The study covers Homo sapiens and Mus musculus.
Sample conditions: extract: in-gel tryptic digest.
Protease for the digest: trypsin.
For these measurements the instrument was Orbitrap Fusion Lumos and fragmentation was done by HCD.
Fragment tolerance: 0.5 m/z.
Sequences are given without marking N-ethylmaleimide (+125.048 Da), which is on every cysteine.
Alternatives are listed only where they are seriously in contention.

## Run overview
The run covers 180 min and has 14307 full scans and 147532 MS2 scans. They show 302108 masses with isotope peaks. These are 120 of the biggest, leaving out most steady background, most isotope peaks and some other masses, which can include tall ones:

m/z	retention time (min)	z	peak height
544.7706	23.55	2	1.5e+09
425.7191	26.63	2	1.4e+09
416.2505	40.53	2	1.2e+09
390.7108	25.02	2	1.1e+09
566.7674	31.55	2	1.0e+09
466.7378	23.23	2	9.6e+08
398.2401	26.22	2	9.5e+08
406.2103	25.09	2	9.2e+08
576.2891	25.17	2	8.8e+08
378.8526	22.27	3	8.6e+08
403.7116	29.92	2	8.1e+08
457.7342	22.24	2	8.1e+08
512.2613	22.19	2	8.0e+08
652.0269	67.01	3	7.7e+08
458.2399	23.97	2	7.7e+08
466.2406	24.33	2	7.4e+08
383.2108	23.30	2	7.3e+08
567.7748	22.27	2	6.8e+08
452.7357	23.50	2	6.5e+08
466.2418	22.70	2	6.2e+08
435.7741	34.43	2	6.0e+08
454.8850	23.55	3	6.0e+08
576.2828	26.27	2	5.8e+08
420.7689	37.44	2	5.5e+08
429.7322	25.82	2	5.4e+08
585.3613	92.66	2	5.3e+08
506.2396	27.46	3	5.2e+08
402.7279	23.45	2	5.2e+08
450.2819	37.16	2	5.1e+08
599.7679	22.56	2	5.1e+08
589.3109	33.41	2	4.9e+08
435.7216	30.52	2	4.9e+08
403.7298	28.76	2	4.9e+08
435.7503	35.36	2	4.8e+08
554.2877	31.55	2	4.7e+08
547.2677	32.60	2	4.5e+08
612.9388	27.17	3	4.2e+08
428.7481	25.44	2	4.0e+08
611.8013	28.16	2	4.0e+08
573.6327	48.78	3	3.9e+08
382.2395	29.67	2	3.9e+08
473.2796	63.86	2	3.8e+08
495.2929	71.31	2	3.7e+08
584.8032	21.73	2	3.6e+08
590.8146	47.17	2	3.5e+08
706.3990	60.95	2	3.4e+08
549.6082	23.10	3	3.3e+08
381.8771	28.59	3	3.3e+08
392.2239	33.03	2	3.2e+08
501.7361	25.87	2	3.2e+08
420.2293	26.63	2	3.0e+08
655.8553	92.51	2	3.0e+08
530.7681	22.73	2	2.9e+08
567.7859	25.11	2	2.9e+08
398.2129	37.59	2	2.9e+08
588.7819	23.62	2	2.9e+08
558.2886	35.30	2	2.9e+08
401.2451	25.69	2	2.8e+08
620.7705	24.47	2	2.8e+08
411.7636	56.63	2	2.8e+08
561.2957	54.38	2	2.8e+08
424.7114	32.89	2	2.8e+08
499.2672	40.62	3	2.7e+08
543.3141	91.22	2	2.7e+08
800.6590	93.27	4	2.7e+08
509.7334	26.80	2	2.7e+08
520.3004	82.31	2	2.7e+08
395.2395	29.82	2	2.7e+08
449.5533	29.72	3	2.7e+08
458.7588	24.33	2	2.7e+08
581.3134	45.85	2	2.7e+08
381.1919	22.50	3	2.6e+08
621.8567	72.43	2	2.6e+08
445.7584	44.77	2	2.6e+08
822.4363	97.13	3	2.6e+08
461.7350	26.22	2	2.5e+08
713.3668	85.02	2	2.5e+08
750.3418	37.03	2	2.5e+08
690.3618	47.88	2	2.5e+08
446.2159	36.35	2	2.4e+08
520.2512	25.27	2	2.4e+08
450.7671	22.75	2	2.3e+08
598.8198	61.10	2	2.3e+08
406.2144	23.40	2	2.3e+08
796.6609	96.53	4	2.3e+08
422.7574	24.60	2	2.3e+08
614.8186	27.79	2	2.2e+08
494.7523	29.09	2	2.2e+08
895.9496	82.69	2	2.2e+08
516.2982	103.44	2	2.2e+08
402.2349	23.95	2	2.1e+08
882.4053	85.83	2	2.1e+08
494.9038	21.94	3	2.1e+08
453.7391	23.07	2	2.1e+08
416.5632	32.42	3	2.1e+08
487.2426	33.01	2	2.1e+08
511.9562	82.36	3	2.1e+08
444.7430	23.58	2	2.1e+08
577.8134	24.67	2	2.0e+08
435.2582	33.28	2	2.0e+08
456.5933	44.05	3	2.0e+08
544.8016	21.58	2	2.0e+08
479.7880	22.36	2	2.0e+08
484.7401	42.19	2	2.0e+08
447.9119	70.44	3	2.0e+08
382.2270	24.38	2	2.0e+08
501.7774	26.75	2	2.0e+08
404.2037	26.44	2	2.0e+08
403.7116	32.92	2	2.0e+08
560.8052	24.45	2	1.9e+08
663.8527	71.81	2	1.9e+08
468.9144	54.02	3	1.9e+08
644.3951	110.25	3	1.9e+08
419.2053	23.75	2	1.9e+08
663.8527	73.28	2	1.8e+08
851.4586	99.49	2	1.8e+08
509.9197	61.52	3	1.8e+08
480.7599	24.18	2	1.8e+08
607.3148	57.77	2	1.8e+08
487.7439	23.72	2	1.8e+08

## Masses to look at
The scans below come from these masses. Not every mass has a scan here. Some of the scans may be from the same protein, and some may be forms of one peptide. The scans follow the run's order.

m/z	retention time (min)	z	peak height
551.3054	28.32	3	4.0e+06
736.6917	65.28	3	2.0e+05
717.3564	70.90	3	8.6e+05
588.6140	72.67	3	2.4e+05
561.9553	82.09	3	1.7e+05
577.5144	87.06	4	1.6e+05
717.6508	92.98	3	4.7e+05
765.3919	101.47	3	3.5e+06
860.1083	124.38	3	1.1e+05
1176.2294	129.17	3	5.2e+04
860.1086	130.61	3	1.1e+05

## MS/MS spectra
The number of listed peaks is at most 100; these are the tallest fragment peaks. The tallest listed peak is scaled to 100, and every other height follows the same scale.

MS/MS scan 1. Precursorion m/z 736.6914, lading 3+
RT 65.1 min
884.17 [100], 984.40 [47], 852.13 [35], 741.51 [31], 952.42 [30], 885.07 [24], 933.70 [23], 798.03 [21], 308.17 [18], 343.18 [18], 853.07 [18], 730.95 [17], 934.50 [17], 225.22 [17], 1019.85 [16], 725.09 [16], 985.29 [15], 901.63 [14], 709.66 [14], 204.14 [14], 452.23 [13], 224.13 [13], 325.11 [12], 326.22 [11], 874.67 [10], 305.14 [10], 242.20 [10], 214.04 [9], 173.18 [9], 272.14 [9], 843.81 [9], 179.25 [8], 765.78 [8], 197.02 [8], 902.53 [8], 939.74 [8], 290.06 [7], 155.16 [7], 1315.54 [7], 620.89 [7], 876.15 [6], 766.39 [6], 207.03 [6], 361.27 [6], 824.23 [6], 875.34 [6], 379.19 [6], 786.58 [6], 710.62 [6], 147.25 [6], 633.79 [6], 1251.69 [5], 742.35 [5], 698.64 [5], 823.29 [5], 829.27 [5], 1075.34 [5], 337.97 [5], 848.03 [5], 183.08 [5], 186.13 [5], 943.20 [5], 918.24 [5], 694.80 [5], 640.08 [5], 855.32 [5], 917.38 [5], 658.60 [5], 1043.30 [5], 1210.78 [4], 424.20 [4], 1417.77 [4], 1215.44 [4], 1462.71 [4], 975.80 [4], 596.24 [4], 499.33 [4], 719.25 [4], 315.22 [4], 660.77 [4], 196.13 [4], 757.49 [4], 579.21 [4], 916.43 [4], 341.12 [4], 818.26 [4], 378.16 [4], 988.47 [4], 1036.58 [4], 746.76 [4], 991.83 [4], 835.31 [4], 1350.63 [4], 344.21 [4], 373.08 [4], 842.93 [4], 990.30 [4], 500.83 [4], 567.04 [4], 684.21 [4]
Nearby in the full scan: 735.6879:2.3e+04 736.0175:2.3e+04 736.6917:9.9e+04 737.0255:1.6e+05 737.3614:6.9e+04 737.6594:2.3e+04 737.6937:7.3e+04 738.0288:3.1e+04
Assignment: [Acetyl]-QATVGDINTERPGM[Oxidation]LDFTGK (likely, 80%); another sequence or form (unlikely, 20%)
Protein: Acyl-CoA-binding protein (DBI, P07108, Homo sapiens), if the peptide is right
Ion assignments: y16++ or y8 at 884.17; y18++ at 984.40; y13++ at 741.51; b17++ at 952.42; y17++ at 933.70; y14++ at 798.03; b3 at 343.18; parent-H2O+++ at 730.95; b2-NH3 at 225.22; y19++ at 1019.85; y2 at 204.14; y4 at 452.23; b2-H2O at 224.13; b3-H2O at 325.11; y3 at 305.14; b2 at 242.20; a2 at 214.04; y1 at 147.25; y11++ at 633.79; y2-H2O at 186.13; b4-H2O at 424.20; b6-H2O at 596.24; b5 at 499.33; a3 at 315.22

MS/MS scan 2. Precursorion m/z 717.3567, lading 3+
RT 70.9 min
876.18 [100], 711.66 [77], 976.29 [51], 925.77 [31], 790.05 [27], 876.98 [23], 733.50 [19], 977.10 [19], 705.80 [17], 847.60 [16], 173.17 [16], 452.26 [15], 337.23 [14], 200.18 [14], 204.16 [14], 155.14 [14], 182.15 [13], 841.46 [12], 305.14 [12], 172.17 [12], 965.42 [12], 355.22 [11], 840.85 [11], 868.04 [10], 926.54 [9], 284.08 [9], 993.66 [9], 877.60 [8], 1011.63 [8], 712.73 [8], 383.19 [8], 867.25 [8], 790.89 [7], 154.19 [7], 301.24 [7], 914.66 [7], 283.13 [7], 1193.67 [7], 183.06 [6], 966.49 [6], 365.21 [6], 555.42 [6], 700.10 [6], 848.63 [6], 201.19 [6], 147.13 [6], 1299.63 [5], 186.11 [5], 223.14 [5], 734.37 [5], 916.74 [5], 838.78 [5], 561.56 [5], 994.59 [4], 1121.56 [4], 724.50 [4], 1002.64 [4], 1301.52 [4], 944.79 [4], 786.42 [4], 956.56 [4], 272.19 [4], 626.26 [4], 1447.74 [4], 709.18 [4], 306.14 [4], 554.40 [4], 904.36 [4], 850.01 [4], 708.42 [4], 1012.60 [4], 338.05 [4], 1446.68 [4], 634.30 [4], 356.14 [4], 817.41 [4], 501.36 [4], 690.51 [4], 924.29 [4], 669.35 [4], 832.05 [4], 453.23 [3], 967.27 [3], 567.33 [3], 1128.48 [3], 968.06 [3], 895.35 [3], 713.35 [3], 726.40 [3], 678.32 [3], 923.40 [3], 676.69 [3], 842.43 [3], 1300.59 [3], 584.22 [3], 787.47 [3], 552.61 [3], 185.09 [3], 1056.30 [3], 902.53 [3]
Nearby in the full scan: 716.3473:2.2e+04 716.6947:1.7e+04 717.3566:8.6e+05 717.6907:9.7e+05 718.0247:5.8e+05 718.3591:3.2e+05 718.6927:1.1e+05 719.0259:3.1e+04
Assignment: QATVGDINTERPGMLDFTGK (confident, 99%)
Protein: Acyl-CoA-binding protein (DBI, P07108, Homo sapiens)
Ion assignments: y16++ at 876.18; parent-H2O+++ at 711.66; y18++ at 976.29; y17++ at 925.77; y14++ at 790.05; y13++ at 733.50; y15++ at 847.60; y4 at 452.26; b2 at 200.18; y2 at 204.16; b2-H2O at 182.15; y3 at 305.14; a2 at 172.17; y9 at 965.42; b16-H2O++ at 840.85; b3-NH3 or y5++ at 284.08; b19-H2O++ at 993.66; y19++ at 1011.63; b4-NH3 at 383.19; b3 at 301.24; b3-H2O at 283.13; y9 13C at 966.49; y1 at 147.13; y2-H2O at 186.11; y10 at 1121.56; b16++ at 850.01; y4 13C at 453.23; y5 at 567.33; b17++ at 923.40

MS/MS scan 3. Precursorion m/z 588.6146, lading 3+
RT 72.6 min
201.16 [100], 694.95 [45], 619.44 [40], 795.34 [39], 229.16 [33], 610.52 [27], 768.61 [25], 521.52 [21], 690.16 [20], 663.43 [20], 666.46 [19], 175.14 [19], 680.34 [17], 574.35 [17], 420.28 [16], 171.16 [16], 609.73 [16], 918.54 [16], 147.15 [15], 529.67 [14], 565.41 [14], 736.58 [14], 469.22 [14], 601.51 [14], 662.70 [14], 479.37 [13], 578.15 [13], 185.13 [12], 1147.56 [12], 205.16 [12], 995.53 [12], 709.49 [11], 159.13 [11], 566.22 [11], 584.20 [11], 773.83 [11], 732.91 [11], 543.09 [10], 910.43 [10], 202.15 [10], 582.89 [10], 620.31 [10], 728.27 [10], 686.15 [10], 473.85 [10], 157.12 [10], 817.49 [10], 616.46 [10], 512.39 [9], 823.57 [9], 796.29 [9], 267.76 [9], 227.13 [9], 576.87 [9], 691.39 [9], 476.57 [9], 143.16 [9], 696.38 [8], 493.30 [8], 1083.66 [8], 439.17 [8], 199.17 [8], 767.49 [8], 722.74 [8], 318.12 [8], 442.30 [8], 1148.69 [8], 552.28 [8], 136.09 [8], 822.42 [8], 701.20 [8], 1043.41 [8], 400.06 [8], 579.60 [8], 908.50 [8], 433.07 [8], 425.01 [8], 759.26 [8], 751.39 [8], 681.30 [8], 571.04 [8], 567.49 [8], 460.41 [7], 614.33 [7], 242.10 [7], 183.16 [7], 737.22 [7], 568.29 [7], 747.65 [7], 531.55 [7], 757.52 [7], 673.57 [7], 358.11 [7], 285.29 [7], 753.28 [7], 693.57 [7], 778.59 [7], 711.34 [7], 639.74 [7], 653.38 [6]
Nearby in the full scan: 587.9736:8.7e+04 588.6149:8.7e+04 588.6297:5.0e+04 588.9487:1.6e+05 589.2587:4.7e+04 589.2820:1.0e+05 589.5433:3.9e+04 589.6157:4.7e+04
Assignment: DLFGLASNEHDLSM[Oxidation]AK (confident, 99%)
Protein: DCC-interacting protein 13-beta (APPL2, Q8NEU8, Homo sapiens)
Ion assignments: a2 at 201.16; y13++ at 694.95; b2 at 229.16; y14++ at 768.61; y12++ at 666.46; y6 at 680.34; y10++ at 574.35; y11++ at 609.73; y1 at 147.15; y5 at 565.41; y10 at 1147.56; b14++ at 773.83; b10++ at 543.09; parent-H2O+++ at 582.89; y8++ at 473.85; y7 at 817.49; y10 13C at 1148.69; b4 at 433.07; y6 13C at 681.30; y3++ at 183.16; b3-H2O at 358.11

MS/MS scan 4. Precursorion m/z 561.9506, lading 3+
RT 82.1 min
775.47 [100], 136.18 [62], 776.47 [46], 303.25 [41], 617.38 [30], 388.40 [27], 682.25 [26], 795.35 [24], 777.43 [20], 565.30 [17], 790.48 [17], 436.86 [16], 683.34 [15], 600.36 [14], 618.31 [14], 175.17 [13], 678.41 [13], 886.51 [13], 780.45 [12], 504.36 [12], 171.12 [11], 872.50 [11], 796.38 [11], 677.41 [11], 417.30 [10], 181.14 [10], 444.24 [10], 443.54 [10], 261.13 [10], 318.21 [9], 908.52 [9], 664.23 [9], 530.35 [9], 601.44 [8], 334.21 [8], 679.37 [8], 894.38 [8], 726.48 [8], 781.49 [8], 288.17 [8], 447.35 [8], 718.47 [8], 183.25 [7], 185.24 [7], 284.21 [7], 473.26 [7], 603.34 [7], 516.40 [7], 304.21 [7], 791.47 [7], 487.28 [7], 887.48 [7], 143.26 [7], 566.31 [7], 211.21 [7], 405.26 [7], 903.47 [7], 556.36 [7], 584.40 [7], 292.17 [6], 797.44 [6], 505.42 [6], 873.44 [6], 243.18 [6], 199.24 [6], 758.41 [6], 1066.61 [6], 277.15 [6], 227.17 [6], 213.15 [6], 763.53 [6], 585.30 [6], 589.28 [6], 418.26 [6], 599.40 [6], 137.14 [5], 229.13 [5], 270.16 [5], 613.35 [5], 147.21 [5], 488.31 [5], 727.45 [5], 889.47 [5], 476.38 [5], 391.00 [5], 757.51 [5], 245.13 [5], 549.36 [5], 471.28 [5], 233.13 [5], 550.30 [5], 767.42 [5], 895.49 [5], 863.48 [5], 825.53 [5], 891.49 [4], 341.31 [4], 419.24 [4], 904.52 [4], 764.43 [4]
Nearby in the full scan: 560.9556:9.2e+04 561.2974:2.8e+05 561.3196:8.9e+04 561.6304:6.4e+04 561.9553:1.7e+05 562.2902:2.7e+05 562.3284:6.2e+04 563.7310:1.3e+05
Assignment: [Acetyl]-DHADSNIVIM[Oxidation]LVGNK (probable, 85%); another sequence or form (unlikely, 15%)
Protein: Ras-related protein Rab-11B (RAB11B, Q15907, Homo sapiens) (or a close relative)
Ion assignments: b6 at 682.25; b7 at 795.35; y7 at 790.48; b6 13C at 683.34; b9++ at 504.36; y8-NH3 at 872.50; b7 13C at 796.38; y6 at 677.41; y4 at 417.30; y2 at 261.13; y3 at 318.21; b6-H2O at 664.23; y5 at 530.35; b8 at 894.38; y7 13C at 791.47; y8-NH3 13C at 873.44; y2-H2O at 243.18; b2-H2O at 277.15; y1 at 147.21; y8 at 889.47; b8 13C at 895.49

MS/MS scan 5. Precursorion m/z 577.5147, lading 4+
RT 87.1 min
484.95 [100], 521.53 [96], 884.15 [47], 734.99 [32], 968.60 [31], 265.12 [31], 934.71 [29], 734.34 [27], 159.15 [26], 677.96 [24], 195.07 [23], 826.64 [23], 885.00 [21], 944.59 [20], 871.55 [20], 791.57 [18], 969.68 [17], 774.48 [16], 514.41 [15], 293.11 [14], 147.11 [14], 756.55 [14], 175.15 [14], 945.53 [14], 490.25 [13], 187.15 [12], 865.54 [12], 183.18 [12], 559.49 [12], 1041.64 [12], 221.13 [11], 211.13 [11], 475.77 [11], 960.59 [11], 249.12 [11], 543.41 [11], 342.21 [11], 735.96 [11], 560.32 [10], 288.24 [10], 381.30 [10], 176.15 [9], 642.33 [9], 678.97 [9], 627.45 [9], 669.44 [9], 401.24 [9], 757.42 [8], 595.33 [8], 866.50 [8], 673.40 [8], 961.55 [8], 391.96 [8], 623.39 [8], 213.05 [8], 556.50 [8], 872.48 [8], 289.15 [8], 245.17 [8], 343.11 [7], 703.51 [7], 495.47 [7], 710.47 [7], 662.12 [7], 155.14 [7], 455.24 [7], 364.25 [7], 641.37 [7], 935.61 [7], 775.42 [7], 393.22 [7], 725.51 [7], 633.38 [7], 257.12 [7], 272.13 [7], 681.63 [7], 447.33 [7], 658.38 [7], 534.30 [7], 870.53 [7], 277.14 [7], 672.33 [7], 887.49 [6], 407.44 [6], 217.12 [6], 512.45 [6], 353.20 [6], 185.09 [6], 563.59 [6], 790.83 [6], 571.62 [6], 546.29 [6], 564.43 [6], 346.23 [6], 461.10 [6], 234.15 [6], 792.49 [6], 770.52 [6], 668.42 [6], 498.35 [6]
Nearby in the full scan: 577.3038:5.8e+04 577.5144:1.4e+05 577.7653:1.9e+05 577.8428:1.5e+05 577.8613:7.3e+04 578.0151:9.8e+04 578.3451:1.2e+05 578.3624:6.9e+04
Assignment: YEFTDALLCHDDELEGRR (confident, 99%)
Protein: Prolyl 3-hydroxylase OGFOD1 (OGFOD1, Q8N543, Homo sapiens)
Ion assignments: y14++ at 884.15; a2 at 265.12; y15++ at 934.71; y11++ at 734.34; y10++ at 677.96; y13++ at 826.64; b2 at 293.11; y1 at 175.15; b15++ at 960.59; y12++ at 790.83

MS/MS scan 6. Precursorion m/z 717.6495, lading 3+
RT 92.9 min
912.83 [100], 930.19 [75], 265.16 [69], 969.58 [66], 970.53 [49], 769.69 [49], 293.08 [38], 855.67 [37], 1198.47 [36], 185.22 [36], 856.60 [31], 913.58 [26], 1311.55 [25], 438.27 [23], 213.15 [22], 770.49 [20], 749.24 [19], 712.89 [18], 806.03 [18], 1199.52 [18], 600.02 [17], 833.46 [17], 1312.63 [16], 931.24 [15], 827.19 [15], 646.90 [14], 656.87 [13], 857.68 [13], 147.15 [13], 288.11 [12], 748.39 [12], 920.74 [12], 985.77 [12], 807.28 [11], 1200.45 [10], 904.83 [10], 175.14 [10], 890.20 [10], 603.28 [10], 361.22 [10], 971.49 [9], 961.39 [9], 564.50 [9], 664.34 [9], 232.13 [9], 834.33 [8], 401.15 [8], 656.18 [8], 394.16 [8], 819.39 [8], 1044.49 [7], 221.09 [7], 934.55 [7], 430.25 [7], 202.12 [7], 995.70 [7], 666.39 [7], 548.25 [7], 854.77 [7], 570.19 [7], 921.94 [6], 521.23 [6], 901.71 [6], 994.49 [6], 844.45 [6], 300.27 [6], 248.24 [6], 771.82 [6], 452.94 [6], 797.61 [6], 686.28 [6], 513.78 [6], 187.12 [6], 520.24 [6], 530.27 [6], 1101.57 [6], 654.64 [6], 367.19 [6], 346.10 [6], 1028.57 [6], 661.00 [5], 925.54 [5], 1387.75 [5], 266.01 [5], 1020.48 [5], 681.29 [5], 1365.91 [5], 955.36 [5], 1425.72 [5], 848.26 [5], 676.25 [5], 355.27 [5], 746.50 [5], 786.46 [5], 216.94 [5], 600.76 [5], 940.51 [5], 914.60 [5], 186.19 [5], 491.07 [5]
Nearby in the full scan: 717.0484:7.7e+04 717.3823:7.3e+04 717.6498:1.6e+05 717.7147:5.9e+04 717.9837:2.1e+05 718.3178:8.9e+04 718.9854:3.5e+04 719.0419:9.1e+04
Compared with scan 5, the neutral mass is about 156.10 Da lighter. The peaks in common include scan 5's b2 and y1. Moved by the same mass, divided by the ion's charge: that scan's y10++ to 600.02 (y9++ here), y12++ to 712.89 (y11++ here), y13++ to 748.39 (y12++ here), y14++ to 806.03 (y13++ here).
Assignment: YEFTDALLCHDDELEGR (confident, 99%)
Protein: Prolyl 3-hydroxylase OGFOD1 (OGFOD1, Q8N543, Homo sapiens)
Ion assignments: y15++ at 930.19; a2 at 265.16; b2 at 293.08; y9 at 1198.47; y10 at 1311.55; y11++ at 712.89; y13++ at 806.03; y9 13C at 1199.52; y9++ at 600.02; y7 at 833.46; y10 13C at 1312.63; b2++ at 147.15; y12++ at 748.39; y1 at 175.14; y5 at 603.28; y3 at 361.22; y2 at 232.13; y7 13C at 834.33; b5 or y10++ at 656.18; y16++ at 994.49

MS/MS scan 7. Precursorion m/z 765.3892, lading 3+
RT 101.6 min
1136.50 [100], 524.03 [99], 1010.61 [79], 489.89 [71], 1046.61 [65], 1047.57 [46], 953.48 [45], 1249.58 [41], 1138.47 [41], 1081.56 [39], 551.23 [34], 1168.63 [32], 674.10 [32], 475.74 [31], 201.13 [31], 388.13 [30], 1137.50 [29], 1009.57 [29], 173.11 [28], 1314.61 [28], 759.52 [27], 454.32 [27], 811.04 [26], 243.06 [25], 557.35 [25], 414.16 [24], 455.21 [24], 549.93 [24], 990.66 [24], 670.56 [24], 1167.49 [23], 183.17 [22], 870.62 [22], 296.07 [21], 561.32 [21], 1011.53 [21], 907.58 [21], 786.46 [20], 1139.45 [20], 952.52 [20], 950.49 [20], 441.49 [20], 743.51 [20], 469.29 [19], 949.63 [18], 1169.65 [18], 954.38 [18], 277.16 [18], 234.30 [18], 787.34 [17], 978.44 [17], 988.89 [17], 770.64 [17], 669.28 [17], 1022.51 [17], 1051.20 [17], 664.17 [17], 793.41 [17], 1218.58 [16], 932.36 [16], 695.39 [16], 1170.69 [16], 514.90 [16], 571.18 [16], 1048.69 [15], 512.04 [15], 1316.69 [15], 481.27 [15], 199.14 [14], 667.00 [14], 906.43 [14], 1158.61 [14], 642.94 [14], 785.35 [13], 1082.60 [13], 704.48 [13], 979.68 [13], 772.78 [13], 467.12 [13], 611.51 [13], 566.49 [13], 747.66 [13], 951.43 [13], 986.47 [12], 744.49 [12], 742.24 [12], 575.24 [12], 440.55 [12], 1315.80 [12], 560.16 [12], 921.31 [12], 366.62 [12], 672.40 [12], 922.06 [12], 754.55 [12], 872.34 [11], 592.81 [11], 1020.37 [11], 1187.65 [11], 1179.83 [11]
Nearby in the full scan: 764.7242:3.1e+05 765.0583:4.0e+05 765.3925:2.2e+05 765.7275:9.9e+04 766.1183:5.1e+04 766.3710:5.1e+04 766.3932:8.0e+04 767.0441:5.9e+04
Assignment: unknown

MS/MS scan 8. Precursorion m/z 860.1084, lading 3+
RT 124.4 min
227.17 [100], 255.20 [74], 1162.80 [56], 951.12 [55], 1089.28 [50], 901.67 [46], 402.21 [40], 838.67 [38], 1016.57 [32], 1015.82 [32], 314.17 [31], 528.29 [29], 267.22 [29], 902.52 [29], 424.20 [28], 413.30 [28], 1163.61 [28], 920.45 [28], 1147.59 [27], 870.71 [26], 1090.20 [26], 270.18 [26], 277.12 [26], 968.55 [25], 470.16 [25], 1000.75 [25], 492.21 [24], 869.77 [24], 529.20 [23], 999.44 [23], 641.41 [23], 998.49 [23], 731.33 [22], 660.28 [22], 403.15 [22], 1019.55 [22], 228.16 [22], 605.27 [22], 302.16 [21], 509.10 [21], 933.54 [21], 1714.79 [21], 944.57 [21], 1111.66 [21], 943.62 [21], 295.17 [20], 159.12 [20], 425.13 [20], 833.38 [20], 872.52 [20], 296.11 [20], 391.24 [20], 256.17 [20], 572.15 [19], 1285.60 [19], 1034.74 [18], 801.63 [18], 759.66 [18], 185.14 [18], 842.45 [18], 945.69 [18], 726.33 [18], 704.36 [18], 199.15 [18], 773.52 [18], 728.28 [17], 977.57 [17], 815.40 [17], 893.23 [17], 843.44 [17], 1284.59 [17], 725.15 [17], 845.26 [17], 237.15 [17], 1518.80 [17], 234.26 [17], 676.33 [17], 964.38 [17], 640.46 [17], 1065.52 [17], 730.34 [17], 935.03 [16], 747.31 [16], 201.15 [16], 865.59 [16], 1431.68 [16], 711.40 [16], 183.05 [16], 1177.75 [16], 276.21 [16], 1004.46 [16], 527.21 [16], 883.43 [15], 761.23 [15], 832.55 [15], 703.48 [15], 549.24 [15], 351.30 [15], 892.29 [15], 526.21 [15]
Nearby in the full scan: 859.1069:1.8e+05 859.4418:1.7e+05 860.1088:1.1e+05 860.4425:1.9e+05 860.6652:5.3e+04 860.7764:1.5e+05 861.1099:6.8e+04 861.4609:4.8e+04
Assignment: [Acetyl]-LVFFEVSPVSFHQVSEVLSEEK (probable, 85%); another sequence or form (unlikely, 15%)
Protein: Prolyl 3-hydroxylase OGFOD1 (OGFOD1, Q8N543, Homo sapiens)
Ion assignments: a2 at 227.17; b2 at 255.20; y20++ at 1162.80; y17++ at 951.12; y19++ at 1089.28; y16++ at 901.67; b3 at 402.21; y18++ at 1015.82; y8 at 920.45; y10 or b10 at 1147.59; y4 at 492.21; y9 at 1019.55; y5 at 605.27; a8 at 933.54; y15 at 1714.79; y7 at 833.38; y6 at 704.36; y7-H2O at 815.40; y11 at 1284.59; b2-H2O at 237.15; y13 at 1518.80; y12 or b12 at 1431.68; y2 at 276.21; b4 at 549.24

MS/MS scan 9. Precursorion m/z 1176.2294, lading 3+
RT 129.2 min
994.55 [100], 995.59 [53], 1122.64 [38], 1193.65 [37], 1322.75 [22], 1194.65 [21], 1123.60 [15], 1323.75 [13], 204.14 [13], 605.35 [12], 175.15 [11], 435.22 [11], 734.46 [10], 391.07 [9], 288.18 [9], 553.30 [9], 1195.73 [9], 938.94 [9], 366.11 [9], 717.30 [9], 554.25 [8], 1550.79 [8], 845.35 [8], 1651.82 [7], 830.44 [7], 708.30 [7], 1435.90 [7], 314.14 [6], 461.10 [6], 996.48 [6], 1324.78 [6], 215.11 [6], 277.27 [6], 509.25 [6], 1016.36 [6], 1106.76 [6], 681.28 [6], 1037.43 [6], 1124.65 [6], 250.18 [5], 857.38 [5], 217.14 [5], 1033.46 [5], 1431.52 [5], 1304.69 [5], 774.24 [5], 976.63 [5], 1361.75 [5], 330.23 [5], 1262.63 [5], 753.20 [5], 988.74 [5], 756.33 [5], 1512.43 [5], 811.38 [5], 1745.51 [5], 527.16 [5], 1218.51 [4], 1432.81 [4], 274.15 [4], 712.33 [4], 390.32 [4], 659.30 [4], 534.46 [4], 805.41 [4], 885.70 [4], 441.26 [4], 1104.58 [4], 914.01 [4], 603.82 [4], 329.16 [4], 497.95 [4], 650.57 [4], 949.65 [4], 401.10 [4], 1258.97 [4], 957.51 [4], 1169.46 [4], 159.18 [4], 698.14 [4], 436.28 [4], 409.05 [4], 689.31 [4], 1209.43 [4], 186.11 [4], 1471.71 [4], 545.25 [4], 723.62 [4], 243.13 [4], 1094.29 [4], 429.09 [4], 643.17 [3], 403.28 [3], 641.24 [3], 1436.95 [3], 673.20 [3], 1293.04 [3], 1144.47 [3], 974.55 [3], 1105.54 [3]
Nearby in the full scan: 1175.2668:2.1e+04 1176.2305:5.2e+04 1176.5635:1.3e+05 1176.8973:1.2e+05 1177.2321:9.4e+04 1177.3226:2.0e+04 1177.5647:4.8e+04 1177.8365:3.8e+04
Assignment: YLNYYQGMLDVADESLTDLEAQPYEAVFLR (confident, 99%)
Protein: Endoplasmic reticulum protein SC65 (P3H4, Q92791, Homo sapiens)
Ion assignments: y8 at 994.55; y8 13C at 995.59; y9 at 1122.64; y10 at 1193.65; y11 at 1322.75; y10 13C at 1194.65; y9 13C at 1123.60; y11 13C at 1323.75; y5 at 605.35; y1 at 175.15; y3 at 435.22; y6 at 734.46; b3 at 391.07; y2 at 288.18; b5 at 717.30; y13 at 1550.79; b6 at 845.35; y14 at 1651.82; b2 at 277.27; b8-NH3 at 1016.36; b8 at 1033.46; y4 at 534.46; y9-H2O at 1104.58; y3 13C at 436.28; a5 at 689.31

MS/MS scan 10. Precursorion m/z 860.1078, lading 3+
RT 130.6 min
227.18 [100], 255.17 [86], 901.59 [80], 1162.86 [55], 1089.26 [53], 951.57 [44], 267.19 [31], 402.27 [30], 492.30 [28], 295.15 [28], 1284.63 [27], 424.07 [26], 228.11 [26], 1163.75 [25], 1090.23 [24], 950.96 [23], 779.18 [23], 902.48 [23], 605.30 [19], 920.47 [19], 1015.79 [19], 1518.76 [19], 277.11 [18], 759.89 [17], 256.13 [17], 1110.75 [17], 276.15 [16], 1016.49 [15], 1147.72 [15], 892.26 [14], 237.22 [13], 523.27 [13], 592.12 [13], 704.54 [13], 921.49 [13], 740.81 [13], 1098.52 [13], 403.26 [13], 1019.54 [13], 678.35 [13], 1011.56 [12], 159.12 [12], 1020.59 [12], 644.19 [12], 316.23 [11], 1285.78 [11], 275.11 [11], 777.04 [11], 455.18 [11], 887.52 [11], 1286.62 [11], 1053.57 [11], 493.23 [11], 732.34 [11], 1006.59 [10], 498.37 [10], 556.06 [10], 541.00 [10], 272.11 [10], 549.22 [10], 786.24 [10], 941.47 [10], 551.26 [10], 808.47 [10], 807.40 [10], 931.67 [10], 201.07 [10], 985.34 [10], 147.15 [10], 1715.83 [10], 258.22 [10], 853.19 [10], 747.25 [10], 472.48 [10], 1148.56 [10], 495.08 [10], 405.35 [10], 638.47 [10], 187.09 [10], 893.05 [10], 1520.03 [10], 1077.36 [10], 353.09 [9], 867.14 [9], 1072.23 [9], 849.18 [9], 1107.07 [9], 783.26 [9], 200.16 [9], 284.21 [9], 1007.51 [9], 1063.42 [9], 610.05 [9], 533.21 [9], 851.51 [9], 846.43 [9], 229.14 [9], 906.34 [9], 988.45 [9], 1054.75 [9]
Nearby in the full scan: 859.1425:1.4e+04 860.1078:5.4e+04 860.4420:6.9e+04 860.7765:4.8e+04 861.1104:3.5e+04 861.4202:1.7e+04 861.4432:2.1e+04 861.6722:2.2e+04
The same precursor as scan 8, but 6 min later. The peaks in common include scan 8's y9, y11, y13, y16++, y17++, y18++, y19++ and y20++.
Assignment: [Acetyl]-LVFFEVSPVSFHQVSEVLSEEK (probable, 85%); another sequence or form (unlikely, 15%)
Protein: Prolyl 3-hydroxylase OGFOD1 (OGFOD1, Q8N543, Homo sapiens)
Ion assignments: a2 at 227.18; b2 at 255.17; y16++ at 901.59; y20++ at 1162.86; y19++ at 1089.26; b3 at 402.27; y4 at 492.30; y11 at 1284.63; y17++ at 950.96; y5 at 605.30; y8 at 920.47; y18++ at 1015.79; y13 at 1518.76; y13++ at 759.89; y2 at 276.15; y10 or b10 at 1147.72; b2-H2O at 237.22; y6 at 704.54; y8 13C at 921.49; y9 at 1019.54; b5 at 678.35; y11 13C at 1285.78; y4 13C at 493.23; b4 at 549.22; y1 at 147.15; y3 at 405.35; b7-H2O at 846.43

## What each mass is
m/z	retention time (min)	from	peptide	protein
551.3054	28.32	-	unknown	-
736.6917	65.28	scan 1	[Acetyl]-QATVGDINTERPGM[Oxidation]LDFTGK (uncertain)	DBI, if the peptide is right
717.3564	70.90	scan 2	QATVGDINTERPGMLDFTGK	DBI
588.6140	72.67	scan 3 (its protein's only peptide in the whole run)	DLFGLASNEHDLSM[Oxidation]AK	APPL2 (rests on one peptide)
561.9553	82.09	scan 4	[Acetyl]-DHADSNIVIM[Oxidation]LVGNK	RAB11B (or a close relative)
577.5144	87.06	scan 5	YEFTDALLCHDDELEGRR	OGFOD1
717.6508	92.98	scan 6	YEFTDALLCHDDELEGR	OGFOD1
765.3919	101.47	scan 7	unknown	-
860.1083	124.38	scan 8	[Acetyl]-LVFFEVSPVSFHQVSEVLSEEK	OGFOD1
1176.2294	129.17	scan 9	YLNYYQGMLDVADESLTDLEAQPYEAVFLR	P3H4
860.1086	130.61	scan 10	[Acetyl]-LVFFEVSPVSFHQVSEVLSEEK	OGFOD1

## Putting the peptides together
- Scans 5, 6, 8 and 10: 3 peptides of Prolyl 3-hydroxylase OGFOD1 (OGFOD1, Q8N543, Homo sapiens). These scans cover residues 146-163 and 207-228 of its 542 residues.